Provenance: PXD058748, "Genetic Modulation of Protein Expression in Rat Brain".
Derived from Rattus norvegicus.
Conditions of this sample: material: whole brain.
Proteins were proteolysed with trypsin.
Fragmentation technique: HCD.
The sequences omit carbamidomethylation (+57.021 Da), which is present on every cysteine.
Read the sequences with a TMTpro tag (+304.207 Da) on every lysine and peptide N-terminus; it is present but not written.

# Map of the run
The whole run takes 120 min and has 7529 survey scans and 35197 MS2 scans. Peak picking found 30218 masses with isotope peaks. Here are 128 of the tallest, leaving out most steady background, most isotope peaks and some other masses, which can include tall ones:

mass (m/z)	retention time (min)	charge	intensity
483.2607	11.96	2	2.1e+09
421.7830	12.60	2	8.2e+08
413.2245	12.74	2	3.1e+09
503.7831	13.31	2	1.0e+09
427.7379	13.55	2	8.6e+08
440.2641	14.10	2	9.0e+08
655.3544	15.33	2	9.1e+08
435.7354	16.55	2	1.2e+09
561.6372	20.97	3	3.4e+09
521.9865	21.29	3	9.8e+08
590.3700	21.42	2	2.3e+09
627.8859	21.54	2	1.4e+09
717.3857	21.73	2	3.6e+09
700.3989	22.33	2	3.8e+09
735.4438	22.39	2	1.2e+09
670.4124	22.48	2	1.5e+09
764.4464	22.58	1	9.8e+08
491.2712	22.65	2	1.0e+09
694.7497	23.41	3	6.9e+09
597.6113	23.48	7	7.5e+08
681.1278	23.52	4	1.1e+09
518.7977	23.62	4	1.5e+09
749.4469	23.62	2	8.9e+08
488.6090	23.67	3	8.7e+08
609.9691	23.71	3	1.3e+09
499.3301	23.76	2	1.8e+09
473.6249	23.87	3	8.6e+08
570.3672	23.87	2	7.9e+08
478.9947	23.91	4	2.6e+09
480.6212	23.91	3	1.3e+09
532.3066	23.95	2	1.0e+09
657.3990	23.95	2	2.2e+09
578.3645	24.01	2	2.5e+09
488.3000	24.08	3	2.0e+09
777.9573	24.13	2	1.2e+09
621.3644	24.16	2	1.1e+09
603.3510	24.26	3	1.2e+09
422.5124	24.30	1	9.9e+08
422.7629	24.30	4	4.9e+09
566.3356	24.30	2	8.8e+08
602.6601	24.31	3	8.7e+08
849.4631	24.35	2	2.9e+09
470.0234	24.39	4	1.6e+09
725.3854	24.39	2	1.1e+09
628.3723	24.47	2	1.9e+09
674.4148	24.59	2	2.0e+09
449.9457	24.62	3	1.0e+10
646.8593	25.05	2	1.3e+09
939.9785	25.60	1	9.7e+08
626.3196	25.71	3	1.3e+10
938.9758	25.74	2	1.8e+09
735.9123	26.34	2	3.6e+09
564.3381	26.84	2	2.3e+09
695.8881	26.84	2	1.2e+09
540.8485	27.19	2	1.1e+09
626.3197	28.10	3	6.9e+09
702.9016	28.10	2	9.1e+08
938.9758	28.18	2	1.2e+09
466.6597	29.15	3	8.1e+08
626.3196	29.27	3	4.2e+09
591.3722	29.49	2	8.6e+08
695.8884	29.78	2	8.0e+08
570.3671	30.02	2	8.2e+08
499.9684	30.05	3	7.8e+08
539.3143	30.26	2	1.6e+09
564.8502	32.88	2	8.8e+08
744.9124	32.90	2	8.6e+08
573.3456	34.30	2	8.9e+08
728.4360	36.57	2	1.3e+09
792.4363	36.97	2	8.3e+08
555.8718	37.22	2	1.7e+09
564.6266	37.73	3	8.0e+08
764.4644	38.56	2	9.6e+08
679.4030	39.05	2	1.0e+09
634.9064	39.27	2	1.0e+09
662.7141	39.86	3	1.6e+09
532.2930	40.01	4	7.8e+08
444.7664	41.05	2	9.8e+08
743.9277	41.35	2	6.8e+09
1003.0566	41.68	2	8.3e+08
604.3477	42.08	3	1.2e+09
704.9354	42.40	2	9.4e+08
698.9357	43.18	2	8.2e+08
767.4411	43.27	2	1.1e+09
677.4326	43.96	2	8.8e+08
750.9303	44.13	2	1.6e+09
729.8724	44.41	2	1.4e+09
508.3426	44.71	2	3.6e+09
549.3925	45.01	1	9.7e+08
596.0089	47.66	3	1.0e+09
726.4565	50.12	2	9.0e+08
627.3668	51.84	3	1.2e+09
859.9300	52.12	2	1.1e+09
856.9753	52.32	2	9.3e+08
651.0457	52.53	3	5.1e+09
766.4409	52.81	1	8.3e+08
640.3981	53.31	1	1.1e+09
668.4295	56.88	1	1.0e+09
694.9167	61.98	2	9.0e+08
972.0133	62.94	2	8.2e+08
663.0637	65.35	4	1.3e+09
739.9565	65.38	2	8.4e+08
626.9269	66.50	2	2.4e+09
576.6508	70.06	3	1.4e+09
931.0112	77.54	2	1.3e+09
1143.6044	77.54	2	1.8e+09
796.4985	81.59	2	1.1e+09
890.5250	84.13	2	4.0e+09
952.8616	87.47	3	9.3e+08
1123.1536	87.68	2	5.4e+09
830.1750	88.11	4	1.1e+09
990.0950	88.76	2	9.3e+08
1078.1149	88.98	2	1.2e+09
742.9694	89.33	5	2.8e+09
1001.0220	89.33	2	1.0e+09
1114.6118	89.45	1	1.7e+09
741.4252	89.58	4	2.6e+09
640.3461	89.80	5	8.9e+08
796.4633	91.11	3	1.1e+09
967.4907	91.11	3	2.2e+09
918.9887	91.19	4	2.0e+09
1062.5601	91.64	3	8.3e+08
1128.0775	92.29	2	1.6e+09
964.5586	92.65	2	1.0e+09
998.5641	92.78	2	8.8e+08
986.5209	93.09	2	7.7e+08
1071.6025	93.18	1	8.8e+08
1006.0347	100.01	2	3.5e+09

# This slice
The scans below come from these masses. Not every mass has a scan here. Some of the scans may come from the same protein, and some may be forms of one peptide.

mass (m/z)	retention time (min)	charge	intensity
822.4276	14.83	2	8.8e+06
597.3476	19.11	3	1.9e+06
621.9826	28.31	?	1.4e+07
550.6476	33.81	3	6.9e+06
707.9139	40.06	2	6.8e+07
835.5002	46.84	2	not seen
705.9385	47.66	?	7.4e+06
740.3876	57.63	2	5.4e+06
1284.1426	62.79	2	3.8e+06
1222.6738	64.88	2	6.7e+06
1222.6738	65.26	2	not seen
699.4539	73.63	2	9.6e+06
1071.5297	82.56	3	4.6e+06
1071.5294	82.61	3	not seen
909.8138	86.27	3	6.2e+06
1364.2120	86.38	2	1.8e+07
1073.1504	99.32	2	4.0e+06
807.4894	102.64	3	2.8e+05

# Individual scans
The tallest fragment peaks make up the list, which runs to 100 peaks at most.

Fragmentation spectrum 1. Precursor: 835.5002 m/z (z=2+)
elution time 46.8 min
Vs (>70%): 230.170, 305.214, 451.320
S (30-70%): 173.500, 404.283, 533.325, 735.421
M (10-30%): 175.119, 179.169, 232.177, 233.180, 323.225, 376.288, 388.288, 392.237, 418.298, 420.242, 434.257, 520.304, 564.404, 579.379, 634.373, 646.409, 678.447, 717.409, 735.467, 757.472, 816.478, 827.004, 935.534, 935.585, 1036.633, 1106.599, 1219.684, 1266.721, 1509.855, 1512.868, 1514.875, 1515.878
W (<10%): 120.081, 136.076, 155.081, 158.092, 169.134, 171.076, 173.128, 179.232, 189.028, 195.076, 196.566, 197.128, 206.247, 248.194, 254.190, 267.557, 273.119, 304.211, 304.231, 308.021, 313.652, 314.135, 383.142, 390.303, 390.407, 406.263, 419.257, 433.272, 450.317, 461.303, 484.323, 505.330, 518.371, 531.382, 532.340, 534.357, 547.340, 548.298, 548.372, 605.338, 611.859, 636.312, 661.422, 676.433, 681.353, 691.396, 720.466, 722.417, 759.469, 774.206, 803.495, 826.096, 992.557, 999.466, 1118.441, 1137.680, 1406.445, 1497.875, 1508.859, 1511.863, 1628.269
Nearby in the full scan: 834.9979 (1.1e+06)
Fragment annotation:
451.320: y1 +K
564.404: y2 +I
678.447: y3 +N
735.467: y4 +G
935.585: y6 +VT
1036.633: y7 +T
1137.680: y8 +T
1266.721: y9 +E
404.283: b1 +V
533.325: b2 +E
634.373: b3 +T
735.421: b4 +T
935.534: b6 +VT
992.557: b7 +G
1106.599: b8 +N
1219.684: b9 +I
661.422: y3-NH3
717.409: b4-H2O
816.478: b5-H2O
376.288: a1
505.330: a2
273.119: int. TGN
305.214: tag ion
Candidate: VETTVTGNIK
P(correct): 0.99

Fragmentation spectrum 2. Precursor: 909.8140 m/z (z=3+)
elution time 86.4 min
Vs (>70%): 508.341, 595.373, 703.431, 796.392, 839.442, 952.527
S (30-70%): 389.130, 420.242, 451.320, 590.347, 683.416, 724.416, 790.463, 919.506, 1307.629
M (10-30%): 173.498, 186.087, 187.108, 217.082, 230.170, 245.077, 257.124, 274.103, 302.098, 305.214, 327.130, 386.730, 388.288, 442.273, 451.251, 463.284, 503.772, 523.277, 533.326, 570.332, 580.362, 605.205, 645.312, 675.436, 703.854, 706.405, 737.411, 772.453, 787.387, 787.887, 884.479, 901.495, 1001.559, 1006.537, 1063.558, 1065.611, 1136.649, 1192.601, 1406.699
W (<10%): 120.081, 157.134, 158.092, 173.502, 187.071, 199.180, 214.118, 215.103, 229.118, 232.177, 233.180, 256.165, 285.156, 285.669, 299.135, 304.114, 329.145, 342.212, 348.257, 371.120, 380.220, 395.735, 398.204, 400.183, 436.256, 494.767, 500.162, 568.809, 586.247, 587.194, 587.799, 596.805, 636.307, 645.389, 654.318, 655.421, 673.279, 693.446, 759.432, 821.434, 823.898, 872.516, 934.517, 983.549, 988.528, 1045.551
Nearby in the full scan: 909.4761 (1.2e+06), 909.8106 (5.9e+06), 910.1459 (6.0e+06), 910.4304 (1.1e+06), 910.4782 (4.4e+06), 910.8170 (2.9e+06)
Fragment annotation:
451.320: y1 +K
508.341: y2 +G
595.373: y3 +S
724.416: y4 +E
839.442: y5 +D
952.527: y6 +L
1065.611: y7 +I
1136.649: y8 +A
420.242: b1 +D
533.326: b2 +L
590.347: b3 +G
703.431: b4 +L
790.463: b5 +S
919.506: b6 +E
1006.537: b7 +S
1063.558: b8 +G
1192.601: b9 +E
1307.629: b10 +D
1406.699: b11 +V
706.405: y4-H2O
821.434: y5-H2O
934.517: y6-H2O
772.453: b5-H2O
901.495: b6-H2O
988.528: b7-H2O
1045.551: b8-H2O
675.436: a4
158.092: int. NA-CO
186.087: int. NA
187.071: int. GE
187.108: int. DV-CO
214.118: int. VN
215.103: int. DV
217.082: int. SE
229.118: int. LD
245.077: int. ED
256.165: int. AAI
257.124: int. NAA
274.103: int. ESG
285.156: int. VNA
302.098: int. GED
304.114: int. SES
329.145: int. DVN
389.130: int. SGED
400.183: int. DVNA
305.214: tag ion
Candidate: DLGLSESGEDVNAAILDESGK
P(correct): 0.99

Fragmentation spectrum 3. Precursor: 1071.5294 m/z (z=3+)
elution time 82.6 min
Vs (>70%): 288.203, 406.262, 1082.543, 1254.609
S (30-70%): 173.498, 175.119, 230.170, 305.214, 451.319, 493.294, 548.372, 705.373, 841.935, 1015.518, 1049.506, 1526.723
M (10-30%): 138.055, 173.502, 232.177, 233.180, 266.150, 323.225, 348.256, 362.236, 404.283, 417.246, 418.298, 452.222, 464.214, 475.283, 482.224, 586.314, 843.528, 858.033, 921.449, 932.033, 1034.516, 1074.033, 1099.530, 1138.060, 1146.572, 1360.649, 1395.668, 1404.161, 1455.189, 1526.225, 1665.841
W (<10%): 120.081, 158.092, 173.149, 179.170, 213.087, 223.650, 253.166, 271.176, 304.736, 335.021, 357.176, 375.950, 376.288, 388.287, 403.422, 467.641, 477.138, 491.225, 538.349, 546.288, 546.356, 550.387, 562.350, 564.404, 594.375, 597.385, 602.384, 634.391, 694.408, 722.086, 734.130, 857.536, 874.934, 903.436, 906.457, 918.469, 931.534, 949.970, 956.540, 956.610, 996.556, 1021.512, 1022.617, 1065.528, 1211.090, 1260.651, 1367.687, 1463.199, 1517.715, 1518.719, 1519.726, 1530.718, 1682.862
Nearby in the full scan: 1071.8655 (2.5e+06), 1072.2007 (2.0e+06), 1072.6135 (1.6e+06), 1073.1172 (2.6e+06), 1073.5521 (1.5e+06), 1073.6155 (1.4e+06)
Fragment annotation:
175.119: y1 +R
288.203: y2 +I
417.246: y3 +E
546.288: y4 +E
918.469: y7 +WSV
1015.518: y8 +P
586.314: y9++ +R
1682.862: y13
841.935: y13++
906.457: y14++ +E
949.970: y15++ +S
1082.543: y18++ +PPA
1211.090: y20++ +EQ
1254.609: y21++ +S
1360.649: y23++ +PD
1404.161: y24++ +S
406.262: b1 +T
493.294: b2 +S
705.373: b4 +PD
921.449: b6 +SE
1049.506: b7 +Q
1530.718: b12
1099.530: b17++
1463.199: b23++
1519.726: b24++ +I
158.092: y1-NH3
271.176: y2-NH3
1665.841: y13-NH3
1074.033: y18-NH3++
1138.060: y19-NH3++
475.283: b2-H2O
903.436: b6-H2O
562.350: a3
1021.512: a7
1065.528: precursor-H2O+++
213.087: int. PD
266.150: int. PPA
482.224: int. PPASE
305.214: tag ion
Candidate: TSPDSEQPPASEPVWERPWSVEEIR
P(correct): 0.99

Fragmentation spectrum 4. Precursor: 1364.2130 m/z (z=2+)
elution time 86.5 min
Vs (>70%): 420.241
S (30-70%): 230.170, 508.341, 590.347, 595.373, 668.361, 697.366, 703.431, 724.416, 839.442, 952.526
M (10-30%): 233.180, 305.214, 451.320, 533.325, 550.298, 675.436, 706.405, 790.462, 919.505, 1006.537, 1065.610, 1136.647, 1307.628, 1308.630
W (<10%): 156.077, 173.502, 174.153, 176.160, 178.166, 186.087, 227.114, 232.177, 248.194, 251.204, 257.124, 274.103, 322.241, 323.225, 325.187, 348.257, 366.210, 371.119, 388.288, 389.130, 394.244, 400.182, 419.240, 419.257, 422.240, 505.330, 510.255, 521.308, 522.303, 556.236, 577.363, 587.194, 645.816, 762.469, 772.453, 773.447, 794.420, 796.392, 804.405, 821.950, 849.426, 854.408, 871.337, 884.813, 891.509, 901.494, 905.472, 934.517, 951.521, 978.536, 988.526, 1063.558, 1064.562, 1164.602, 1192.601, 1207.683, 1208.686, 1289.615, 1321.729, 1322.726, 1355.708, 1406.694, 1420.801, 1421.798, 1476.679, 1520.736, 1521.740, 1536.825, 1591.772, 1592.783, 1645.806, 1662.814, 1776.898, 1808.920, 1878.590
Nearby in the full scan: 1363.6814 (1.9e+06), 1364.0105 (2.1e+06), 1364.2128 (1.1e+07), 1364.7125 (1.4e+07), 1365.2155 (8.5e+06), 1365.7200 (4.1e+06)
The same neutral mass as scan 2, at another charge and at about the same time. Shared peaks include scan 2's y1, y2, y3, y4, y5, y6, y7 and y8.
Fragment annotation:
451.320: y1 +K
508.341: y2 +G
595.373: y3 +S
724.416: y4 +E
839.442: y5 +D
952.526: y6 +L
1065.610: y7 +I
1136.647: y8 +A
1207.683: y9 +A
1321.729: y10 +N
1420.801: y11 +V
1808.920: y15
420.241: b1 +D
533.325: b2 +L
590.347: b3 +G
703.431: b4 +L
790.462: b5 +S
919.505: b6 +E
1006.537: b7 +S
1063.558: b8 +G
1192.601: b9 +E
1307.628: b10 +D
1406.694: b11 +V
1520.736: b12 +N
1591.772: b13 +A
1662.814: b14 +A
577.363: y3-H2O
706.405: y4-H2O
934.517: y6-H2O
772.453: b5-H2O
901.494: b6-H2O
988.526: b7-H2O
1289.615: b10-H2O
505.330: a2
675.436: a4
762.469: a5
891.509: a6
978.536: a7
1164.602: a9
1355.708: precursor-NH3++
186.087: int. NA
257.124: int. NAA
274.103: int. ESG
389.130: int. SGED
400.182: int. DVNA
305.214: tag ion
1208.686: y9 iso1
1308.630: b10 iso1
1322.726: y10 iso1
1592.783: b13 iso1
Candidate: DLGLSESGEDVNAAILDESGK
P(correct): 0.99

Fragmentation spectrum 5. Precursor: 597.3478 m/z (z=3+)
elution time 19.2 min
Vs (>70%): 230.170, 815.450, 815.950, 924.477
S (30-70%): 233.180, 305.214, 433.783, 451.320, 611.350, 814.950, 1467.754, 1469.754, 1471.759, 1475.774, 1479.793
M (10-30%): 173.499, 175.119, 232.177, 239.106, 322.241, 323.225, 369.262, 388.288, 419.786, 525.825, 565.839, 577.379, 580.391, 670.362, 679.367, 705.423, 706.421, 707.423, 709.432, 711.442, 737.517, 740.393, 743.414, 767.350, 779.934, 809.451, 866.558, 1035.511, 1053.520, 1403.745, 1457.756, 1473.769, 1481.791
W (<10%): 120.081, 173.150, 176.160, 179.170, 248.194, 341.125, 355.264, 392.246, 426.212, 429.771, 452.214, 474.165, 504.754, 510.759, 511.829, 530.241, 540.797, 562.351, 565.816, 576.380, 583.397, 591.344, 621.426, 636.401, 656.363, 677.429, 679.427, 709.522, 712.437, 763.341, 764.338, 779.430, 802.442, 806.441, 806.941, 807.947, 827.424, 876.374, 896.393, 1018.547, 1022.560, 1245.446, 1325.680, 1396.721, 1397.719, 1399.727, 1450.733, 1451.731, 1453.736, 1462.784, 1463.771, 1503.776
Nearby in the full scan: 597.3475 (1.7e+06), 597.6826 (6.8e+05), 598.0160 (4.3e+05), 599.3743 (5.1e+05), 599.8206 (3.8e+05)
Fragment annotation:
451.320: y1 +K
611.350: y2 +C
740.393: y3 +E
827.424: y4 +S
924.477: y5 +P
1053.520: y6 +E
737.517: b1 +K
369.262: b1++
866.558: b2 +E
433.783: b2++
525.825: b4++ +PS
670.362: b6++ +EC
1035.511: y6-H2O
709.522: a1
591.344: precursor-H2O+++
474.165: int. PSEC
305.214: tag ion
Candidate: KEPSECK
P(correct): 0.99

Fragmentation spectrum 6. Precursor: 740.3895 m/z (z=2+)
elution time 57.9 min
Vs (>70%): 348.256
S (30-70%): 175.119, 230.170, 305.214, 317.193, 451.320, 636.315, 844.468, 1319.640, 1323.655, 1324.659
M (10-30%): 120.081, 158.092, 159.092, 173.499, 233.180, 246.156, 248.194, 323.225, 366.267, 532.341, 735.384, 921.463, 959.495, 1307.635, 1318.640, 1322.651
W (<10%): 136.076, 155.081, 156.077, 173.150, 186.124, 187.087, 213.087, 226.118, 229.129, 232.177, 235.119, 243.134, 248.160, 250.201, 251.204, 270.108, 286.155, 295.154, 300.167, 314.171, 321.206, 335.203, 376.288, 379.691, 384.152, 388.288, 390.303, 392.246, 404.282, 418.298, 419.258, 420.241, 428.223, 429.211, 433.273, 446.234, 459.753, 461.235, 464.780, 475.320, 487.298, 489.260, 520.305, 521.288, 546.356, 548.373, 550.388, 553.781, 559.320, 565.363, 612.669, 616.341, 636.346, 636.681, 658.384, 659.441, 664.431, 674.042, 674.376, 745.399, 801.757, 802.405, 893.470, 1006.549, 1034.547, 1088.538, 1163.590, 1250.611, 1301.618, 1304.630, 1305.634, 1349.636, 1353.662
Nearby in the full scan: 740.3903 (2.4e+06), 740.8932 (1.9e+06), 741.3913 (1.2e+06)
Fragment annotation:
175.119: y1 +R
246.156: y2 +A
317.193: y3 +A
446.234: y4 +E
559.320: y5 +L
745.399: y6 +W
844.468: y7 +V
959.495: y8 +D
1088.538: y9 +E
392.246: b1 +S
521.288: b2 +E
636.315: b3 +D
735.384: b4 +V
921.463: b5 +W
1034.547: b6 +L
1163.590: b7 +E
158.092: y1-NH3
229.129: y2-NH3
300.167: y3-NH3
428.223: y4-H2O
429.211: y4-NH3
893.470: a5
1006.549: a6
314.171: int. LEA
159.092: imm W
305.214: tag ion
Candidate: SEDVWLEAAR
P(correct): 0.99

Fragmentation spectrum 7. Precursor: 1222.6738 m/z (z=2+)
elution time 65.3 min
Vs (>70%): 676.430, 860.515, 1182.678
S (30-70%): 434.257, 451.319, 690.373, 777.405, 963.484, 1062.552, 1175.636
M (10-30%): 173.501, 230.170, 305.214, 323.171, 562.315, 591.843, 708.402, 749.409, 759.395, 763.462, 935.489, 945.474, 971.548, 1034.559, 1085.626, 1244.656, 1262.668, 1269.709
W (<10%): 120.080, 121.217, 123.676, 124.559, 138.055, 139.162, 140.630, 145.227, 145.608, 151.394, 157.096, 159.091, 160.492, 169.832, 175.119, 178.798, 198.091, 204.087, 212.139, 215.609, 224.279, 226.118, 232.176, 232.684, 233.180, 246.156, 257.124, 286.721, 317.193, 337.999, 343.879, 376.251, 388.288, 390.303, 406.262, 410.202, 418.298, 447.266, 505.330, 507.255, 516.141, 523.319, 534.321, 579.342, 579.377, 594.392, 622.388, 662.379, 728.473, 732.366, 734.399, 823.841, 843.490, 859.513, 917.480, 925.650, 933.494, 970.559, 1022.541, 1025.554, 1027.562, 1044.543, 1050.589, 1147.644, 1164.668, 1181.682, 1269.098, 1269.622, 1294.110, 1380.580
Fragment annotation:
451.319: y1 +K
579.377: y2 +Q
676.430: y3 +P
763.462: y4 +S
860.515: y5 +P
1085.626: y7 +PQ
1182.678: y8 +P
591.843: y8++
1269.709: y9 +S
434.257: b1 +E
562.315: b2 +Q
690.373: b3 +Q
777.405: b4 +S
963.484: b5 +W
1062.552: b6 +V
1175.636: b7 +I
1262.668: b8 +S
843.490: y5-NH3
970.559: y6-H2O
971.548: y6-NH3
1164.668: y8-H2O
759.395: b4-H2O
945.474: b5-H2O
1044.543: b6-H2O
1244.656: b8-H2O
406.262: a1
534.321: a2
662.379: a3
749.409: a4
935.489: a5
1034.559: a6
1147.644: a7
226.118: int. PQ
257.124: int. QQ
323.171: int. PPQ
410.202: int. SPPQ
507.255: int. PPQPS
159.091: imm W
305.214: tag ion
Candidate: EQQSWVISPPQPSPQK
P(correct): 0.99

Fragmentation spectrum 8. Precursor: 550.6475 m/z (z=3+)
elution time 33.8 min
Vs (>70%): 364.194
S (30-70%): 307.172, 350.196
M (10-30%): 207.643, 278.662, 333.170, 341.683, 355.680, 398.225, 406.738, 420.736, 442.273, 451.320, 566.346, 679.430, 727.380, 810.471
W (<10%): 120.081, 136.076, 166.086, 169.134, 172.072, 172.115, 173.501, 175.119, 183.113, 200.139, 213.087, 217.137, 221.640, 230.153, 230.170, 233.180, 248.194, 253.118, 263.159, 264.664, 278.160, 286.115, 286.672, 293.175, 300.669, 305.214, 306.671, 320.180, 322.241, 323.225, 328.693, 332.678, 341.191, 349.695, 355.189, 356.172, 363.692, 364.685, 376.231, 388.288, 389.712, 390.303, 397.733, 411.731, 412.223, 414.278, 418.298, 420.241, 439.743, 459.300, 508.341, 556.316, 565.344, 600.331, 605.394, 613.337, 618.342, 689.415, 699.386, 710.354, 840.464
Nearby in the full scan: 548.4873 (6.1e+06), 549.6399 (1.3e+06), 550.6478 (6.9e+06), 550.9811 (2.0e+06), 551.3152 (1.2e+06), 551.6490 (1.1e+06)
Fragment annotation:
451.320: y1 +K
566.346: y2 +D
679.430: y3 +L
810.471: y4 +M
442.273: b1 +H
221.640: b1++
556.316: b2 +N
278.662: b2++
613.337: b3 +G
307.172: b3++
727.380: b4 +N
364.194: b4++
840.464: b5 +I
420.736: b5++
710.354: b4-NH3
355.189: b4-H2O++
355.680: b4-NH3++
411.731: b5-H2O++
412.223: b5-NH3++
414.278: a1
699.386: a4
172.072: int. NG
286.115: int. NGN
305.214: tag ion
Candidate: HNGNIMLDK
P(correct): 0.99

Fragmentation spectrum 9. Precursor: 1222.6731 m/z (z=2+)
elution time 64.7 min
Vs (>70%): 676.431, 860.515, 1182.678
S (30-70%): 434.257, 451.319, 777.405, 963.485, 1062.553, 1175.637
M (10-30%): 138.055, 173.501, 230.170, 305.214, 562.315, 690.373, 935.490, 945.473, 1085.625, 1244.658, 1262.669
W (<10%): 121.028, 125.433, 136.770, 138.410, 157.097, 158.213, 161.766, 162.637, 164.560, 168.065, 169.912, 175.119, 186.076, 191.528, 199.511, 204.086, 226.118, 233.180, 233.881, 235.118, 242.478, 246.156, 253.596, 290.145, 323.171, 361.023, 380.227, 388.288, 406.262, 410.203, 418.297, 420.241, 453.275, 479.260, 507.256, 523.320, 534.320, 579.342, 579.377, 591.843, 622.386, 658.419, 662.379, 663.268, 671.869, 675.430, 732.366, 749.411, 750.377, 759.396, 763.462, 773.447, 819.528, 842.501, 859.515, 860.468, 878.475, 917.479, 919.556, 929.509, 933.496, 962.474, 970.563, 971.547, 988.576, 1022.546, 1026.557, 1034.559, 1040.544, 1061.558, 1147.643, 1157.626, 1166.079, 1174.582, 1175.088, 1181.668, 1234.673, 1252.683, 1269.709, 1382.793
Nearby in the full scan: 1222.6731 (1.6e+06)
The same precursor as scan 7. Shared peaks include that scan's y2, y3, y4, y5, y7, y8, y8++ and y9.
Fragment annotation:
451.319: y1 +K
579.377: y2 +Q
676.431: y3 +P
763.462: y4 +S
860.515: y5 +P
988.576: y6 +Q
1085.625: y7 +P
1182.678: y8 +P
591.843: y8++
1269.709: y9 +S
1382.793: y10 +I
434.257: b1 +E
562.315: b2 +Q
690.373: b3 +Q
777.405: b4 +S
963.485: b5 +W
1062.553: b6 +V
1175.637: b7 +I
1262.669: b8 +S
658.419: y3-H2O
842.501: y5-H2O
970.563: y6-H2O
971.547: y6-NH3
1252.683: y9-NH3
759.396: b4-H2O
945.473: b5-H2O
1157.626: b7-H2O
1244.658: b8-H2O
406.262: a1
534.320: a2
662.379: a3
749.411: a4
935.490: a5
1034.559: a6
1147.643: a7
1234.673: a8
226.118: int. PQ
323.171: int. PPQ
410.203: int. SPPQ
507.256: int. PPQPS
305.214: tag ion
Candidate: EQQSWVISPPQPSPQK
P(correct): 0.99

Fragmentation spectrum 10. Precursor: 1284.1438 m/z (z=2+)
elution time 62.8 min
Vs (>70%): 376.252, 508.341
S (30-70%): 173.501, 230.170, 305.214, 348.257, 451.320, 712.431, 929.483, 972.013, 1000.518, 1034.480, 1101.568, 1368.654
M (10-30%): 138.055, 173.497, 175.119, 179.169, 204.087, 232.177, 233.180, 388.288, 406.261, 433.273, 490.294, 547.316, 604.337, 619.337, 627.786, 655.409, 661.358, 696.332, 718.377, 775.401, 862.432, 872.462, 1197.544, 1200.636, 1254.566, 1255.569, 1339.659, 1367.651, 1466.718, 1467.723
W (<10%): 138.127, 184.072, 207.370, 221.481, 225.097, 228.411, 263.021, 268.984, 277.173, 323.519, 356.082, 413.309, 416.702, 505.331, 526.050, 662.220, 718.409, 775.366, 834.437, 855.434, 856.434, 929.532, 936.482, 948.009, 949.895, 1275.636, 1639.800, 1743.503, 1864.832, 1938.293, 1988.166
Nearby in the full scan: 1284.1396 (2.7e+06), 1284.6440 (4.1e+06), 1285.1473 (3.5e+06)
Fragment annotation:
451.320: y1 +K
508.341: y2 +G
655.409: y3 +F
712.431: y4 +G
872.462: y5 +C
929.483: y6 +G
1000.518: y7 +A
1101.568: y8 +T
1200.636: y9 +V
376.252: b1 +A
433.273: b2 +G
490.294: b3 +G
547.316: b4 +G
604.337: b5 +G
661.358: b6 +G
718.377: b7 +G
775.401: b8 +G
862.432: b9 +S
1034.480: b11 +GD
1197.544: b12 +Y
1254.566: b13 +G
1367.651: b14 +L
1466.718: b15 +V
855.434: y5-NH3
348.257: a1
834.437: a9
1339.659: a14
1275.636: precursor-NH3++
305.214: tag ion
1255.569: b13 iso1
1368.654: b14 iso1
Candidate: AGGGGGGGSGDYGLVTAGCGFGK
P(correct): 0.99

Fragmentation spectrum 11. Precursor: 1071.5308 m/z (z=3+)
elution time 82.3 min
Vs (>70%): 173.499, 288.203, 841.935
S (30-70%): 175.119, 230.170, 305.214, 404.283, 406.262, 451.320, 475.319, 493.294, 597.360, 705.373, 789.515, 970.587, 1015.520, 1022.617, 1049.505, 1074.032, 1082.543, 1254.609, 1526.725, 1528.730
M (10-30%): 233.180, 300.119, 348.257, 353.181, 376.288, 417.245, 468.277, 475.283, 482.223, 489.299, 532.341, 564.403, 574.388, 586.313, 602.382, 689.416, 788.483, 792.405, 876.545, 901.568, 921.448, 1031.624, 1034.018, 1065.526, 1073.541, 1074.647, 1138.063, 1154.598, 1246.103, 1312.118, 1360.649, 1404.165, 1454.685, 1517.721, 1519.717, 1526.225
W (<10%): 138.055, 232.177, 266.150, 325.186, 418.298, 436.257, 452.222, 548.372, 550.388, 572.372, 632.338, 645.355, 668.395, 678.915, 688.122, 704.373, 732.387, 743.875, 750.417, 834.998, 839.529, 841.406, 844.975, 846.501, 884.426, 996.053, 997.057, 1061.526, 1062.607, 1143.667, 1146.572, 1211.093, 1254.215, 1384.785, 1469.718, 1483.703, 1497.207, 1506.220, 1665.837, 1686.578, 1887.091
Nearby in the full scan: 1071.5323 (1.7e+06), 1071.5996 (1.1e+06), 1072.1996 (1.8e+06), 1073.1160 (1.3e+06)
The same precursor as scan 3 and at about the same time. Recurring here: that scan's y8, y9++, y13++, y18++, y20++, y21++, y23++ and y24++.
Fragment annotation:
175.119: y1 +R
288.203: y2 +I
417.245: y3 +E
645.355: y5 +VE
732.387: y6 +S
1015.520: y8 +PW
586.313: y9++ +R
743.875: y11++ +WE
841.935: y13++ +PV
1034.018: y17++
1082.543: y18++ +P
1211.093: y20++ +EQ
1254.609: y21++ +S
1312.118: y22++ +D
1360.649: y23++ +P
1404.165: y24++ +S
406.262: b1 +T
493.294: b2 +S
705.373: b4 +PD
792.405: b5 +S
921.448: b6 +E
1049.505: b7 +Q
1154.598: y9-NH3
1469.718: y11-NH3
1665.837: y13-NH3
1073.541: y18-H2O++
1074.032: y18-NH3++
1138.063: y19-NH3++
1246.103: y21-NH3++
475.283: b2-H2O
1454.685: b23-NH3++
1065.526: precursor-H2O+++
266.150: int. PPA
300.119: int. SPD
353.181: int. PPAS
482.223: int. PPASE
305.214: tag ion
Candidate: TSPDSEQPPASEPVWERPWSVEEIR
P(correct): 0.99

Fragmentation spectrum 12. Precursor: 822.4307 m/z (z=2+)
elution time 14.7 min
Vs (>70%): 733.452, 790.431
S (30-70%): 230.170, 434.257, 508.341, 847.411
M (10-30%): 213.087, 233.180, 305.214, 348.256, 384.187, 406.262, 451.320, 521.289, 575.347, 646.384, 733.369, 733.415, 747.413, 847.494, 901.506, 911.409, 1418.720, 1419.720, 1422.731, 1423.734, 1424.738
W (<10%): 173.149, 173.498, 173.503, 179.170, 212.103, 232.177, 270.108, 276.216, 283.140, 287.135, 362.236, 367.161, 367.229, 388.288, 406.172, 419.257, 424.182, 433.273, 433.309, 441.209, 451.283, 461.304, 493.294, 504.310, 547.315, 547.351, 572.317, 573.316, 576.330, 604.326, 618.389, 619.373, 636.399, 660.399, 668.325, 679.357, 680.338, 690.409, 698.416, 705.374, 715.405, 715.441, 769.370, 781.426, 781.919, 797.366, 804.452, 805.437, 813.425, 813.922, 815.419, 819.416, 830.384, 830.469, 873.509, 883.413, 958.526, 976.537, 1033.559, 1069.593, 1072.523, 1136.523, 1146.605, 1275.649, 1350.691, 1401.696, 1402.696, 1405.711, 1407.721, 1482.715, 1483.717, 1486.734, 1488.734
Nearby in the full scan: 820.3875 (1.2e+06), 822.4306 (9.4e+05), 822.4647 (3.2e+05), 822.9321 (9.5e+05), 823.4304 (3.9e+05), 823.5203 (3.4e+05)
Fragment annotation:
451.320: y1 +K
508.341: y2 +G
636.399: y3 +Q
733.452: y4 +P
367.229: y4++
847.494: y5 +N
976.537: y6 +E
434.257: b1 +E
521.289: b2 +S
668.325: b3 +M[Oxidation]
797.366: b4 +E
911.409: b5 +N
1136.523: b7 +PQ
433.309: y1-H2O
618.389: y3-H2O
619.373: y3-NH3
715.441: y4-H2O
830.469: y5-NH3
958.526: y6-H2O
1146.605: y8-CH4SO
604.326: b3-CH4SO
733.369: b4-CH4SO
847.411: b5-CH4SO
1072.523: b7-CH4SO
406.262: a1
493.294: a2
769.370: a4
883.413: a5
790.431: precursor-CH4SO++
813.425: precursor-H2O++
813.922: precursor-NH3++
283.140: int. PQG
305.214: tag ion
Candidate: ESM[Oxidation]ENPQGK
P(correct): 0.99

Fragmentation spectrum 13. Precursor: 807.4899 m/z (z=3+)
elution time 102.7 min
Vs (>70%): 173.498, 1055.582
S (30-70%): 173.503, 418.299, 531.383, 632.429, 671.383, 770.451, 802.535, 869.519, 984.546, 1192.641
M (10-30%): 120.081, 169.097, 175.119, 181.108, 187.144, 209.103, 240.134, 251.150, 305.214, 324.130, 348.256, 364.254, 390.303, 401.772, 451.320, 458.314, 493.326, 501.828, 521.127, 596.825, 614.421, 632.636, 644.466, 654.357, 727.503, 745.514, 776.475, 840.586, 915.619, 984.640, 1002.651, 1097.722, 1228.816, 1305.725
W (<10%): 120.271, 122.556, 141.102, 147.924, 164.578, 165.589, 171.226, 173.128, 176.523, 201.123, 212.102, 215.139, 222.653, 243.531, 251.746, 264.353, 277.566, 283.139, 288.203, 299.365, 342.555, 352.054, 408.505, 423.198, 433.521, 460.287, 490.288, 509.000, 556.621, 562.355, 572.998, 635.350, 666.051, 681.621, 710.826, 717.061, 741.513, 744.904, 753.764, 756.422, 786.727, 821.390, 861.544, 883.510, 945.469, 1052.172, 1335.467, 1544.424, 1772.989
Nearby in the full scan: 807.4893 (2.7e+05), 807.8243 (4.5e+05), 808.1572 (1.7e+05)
Fragment annotation:
175.119: y1 +R
288.203: y2 +I
460.287: y4 +AT
671.383: y6 +PN
770.451: y7 +V
869.519: y8 +V
984.546: y9 +D
1055.582: y10 +A
1192.641: y11 +H
596.825: y11++
1305.725: y12 +L
418.299: b1 +L
531.383: b2 +L
632.429: b3 +T
745.514: b4 +L
802.535: b5 +G
915.619: b6 +L
1002.651: b7 +S
1228.816: b9 +LL
776.475: b12++ +HAD
654.357: y6-NH3
614.421: b3-H2O
727.503: b4-H2O
984.640: b7-H2O
1097.722: b8-H2O
390.303: a1
173.128: int. LS-CO
181.108: int. HA-CO
187.144: int. LT-CO
201.123: int. LS
209.103: int. HA
212.102: int. PN
215.139: int. LT
251.150: int. LH
283.139: int. PNA
324.130: int. HAD
423.198: int. HADV
305.214: tag ion
Candidate: LLTLGLSLLHADVVPNATIR
P(correct): 0.99

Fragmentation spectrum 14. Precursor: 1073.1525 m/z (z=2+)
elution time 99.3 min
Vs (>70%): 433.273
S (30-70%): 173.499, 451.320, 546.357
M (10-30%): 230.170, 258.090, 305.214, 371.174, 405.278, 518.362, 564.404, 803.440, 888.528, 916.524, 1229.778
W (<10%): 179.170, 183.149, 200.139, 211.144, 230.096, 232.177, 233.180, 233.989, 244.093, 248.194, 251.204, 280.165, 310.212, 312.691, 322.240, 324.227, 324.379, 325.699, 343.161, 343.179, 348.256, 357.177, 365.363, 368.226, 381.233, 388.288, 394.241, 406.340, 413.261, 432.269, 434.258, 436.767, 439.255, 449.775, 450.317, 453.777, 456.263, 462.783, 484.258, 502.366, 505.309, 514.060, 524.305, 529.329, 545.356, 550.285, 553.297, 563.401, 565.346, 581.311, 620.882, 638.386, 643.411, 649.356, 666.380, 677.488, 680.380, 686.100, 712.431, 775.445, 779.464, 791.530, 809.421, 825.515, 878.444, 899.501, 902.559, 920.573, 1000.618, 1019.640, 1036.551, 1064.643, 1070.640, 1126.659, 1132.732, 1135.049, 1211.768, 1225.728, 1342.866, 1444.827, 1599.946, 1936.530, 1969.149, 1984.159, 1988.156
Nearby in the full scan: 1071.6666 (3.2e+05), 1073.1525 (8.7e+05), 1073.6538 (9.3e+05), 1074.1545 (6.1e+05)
Fragment annotation:
451.320: y1 +K
564.404: y2 +L
677.488: y3 +L
791.530: y4 +N
920.573: y5 +E
1019.640: y6 +V
1132.732: y7 +L
1229.778: y8 +P
1342.866: y9 +I
1599.946: y11 +PC
433.273: b1 +Q
546.357: b2 +L
643.411: b3 +P
803.440: b4 +C
916.524: b5 +I
1126.659: b7 +PL
1225.728: b8 +V
902.559: y5-H2O
1211.768: y8-H2O
529.329: b2-NH3
899.501: b5-NH3
405.278: a1
518.362: a2
775.445: a4
888.528: a5
1064.643: precursor-NH3++
183.149: int. LP-CO
211.144: int. LP
230.096: int. PC-CO
244.093: int. EN
258.090: int. PC
310.212: int. PLV
324.227: int. IPL
343.161: int. VEN
357.177: int. ENL
371.174: int. LPC
439.255: int. PLVE
484.258: int. LPCI
553.297: int. PLVEN
581.311: int. PCIPL
666.380: int. PLVENL
680.380: int. PCIPLV
305.214: tag ion
Candidate: QLPCIPLVENLLK
P(correct): 0.99

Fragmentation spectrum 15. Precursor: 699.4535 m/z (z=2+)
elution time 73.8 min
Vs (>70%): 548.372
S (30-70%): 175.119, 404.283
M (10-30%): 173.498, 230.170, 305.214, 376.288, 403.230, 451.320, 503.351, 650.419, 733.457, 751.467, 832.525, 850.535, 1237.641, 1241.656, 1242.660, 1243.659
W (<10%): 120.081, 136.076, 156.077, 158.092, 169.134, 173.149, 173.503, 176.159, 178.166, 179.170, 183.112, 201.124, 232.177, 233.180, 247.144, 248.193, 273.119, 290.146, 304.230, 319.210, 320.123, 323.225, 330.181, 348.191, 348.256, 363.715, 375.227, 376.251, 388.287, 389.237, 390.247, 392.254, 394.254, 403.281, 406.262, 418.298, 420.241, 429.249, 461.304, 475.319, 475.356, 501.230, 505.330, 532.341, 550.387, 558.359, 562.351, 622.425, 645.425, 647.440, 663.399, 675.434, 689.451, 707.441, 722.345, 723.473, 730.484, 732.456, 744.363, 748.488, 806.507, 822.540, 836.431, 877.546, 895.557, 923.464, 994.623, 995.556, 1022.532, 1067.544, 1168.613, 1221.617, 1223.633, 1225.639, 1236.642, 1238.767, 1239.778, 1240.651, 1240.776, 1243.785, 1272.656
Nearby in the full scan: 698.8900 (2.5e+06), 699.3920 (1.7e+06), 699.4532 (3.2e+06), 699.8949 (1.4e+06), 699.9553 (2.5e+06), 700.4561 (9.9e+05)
Fragment annotation:
451.320: y1 +K
548.372: y2 +P
647.440: y3 +V
748.488: y4 +T
895.557: y5 +F
994.623: y6 +V
404.283: b1 +V
503.351: b2 +V
650.419: b3 +F
751.467: b4 +T
850.535: b5 +V
730.484: y4-H2O
877.546: y5-H2O
733.457: b4-H2O
832.525: b5-H2O
376.288: a1
475.356: a2
622.425: a3
723.473: a4
822.540: a5
183.112: int. TV-H2O
201.124: int. TV
247.144: int. VF
330.181: int. VFT-H2O
348.191: int. VFT
120.081: imm F
305.214: tag ion
Candidate: VVFTVPK
P(correct): 0.99

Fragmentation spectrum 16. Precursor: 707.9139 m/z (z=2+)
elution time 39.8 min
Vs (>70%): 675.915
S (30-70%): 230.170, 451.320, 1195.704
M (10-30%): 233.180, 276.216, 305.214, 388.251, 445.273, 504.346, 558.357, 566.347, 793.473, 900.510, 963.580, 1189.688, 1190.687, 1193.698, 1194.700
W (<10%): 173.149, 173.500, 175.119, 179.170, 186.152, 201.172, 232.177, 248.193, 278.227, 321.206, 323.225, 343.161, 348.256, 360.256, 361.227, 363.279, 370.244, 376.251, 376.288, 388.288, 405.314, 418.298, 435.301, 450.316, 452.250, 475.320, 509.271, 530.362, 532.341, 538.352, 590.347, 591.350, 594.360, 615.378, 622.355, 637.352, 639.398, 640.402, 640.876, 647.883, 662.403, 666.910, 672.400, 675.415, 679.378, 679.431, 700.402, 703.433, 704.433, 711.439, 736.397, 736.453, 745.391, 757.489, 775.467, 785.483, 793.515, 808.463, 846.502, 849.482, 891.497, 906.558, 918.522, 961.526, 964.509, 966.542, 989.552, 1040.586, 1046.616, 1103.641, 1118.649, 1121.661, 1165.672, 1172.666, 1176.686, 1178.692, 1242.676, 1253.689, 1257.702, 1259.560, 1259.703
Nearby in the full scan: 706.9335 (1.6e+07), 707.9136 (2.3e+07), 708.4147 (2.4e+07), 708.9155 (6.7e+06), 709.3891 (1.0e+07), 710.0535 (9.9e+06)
Fragment annotation:
451.320: y1 +K
566.347: y2 +D
679.431: y3 +L
736.453: y4 +G
793.473: y5 +G
906.558: y6 +I
963.580: y7 +G
452.250: b1 +M[Oxidation]
509.271: b2 +G
622.355: b3 +I
679.378: b4 +G
736.397: b5 +G
849.482: b6 +L
964.509: b7 +D
662.403: y3-NH3
775.467: y5-H2O
445.273: y6-NH3++
558.357: b3-CH4SO
615.378: b4-CH4SO
672.400: b5-CH4SO
785.483: b6-CH4SO
900.510: b7-CH4SO
594.360: a3
675.915: precursor-CH4SO++
343.161: int. GGLD
305.214: tag ion
Candidate: M[Oxidation]GIGGLDK
P(correct): 0.99

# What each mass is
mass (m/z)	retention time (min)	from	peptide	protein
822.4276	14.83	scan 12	ESM[Oxidation]ENPQGK	Camsap2
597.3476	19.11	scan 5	KEPSECK	Camsap2
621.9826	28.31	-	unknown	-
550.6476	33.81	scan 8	HNGNIMLDK	Pi4ka
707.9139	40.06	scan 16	M[Oxidation]GIGGLDK	Nsf
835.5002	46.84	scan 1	VETTVTGNIK	Gprin1
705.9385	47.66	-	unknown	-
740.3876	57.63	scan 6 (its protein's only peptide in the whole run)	SEDVWLEAAR	Prpf6 (rests on one peptide)
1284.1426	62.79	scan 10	AGGGGGGGSGDYGLVTAGCGFGK	Pptc7
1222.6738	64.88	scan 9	EQQSWVISPPQPSPQK	Camsap2
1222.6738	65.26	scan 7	EQQSWVISPPQPSPQK	Camsap2
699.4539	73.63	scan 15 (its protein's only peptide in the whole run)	VVFTVPK	Magi1 (rests on one peptide)
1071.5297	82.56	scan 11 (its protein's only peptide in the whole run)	TSPDSEQPPASEPVWERPWSVEEIR	Washc2 (rests on one peptide)
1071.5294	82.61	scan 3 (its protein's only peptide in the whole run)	TSPDSEQPPASEPVWERPWSVEEIR	Washc2 (rests on one peptide)
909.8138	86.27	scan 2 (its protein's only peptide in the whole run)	DLGLSESGEDVNAAILDESGK	Pdia4 (rests on one peptide)
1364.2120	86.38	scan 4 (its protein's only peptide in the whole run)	DLGLSESGEDVNAAILDESGK	Pdia4 (rests on one peptide)
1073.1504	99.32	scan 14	QLPCIPLVENLLK	Camsap2
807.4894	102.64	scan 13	LLTLGLSLLHADVVPNATIR	Pi4ka

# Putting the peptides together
- Scans 5, 7, 9, 12 and 14: 4 peptides of Calmodulin-regulated spectrin-associated protein 2 (Camsap2, D4AEC2). These scans cover residues 238-250, 833-841, 907-922 and 1033-1039 of its 1470 residues.
- Scans 8 and 13: 2 peptides of Phosphatidylinositol 4-kinase alpha (Pi4ka, O08662). These scans cover residues 1346-1365 and 1953-1961 of its 2096 residues.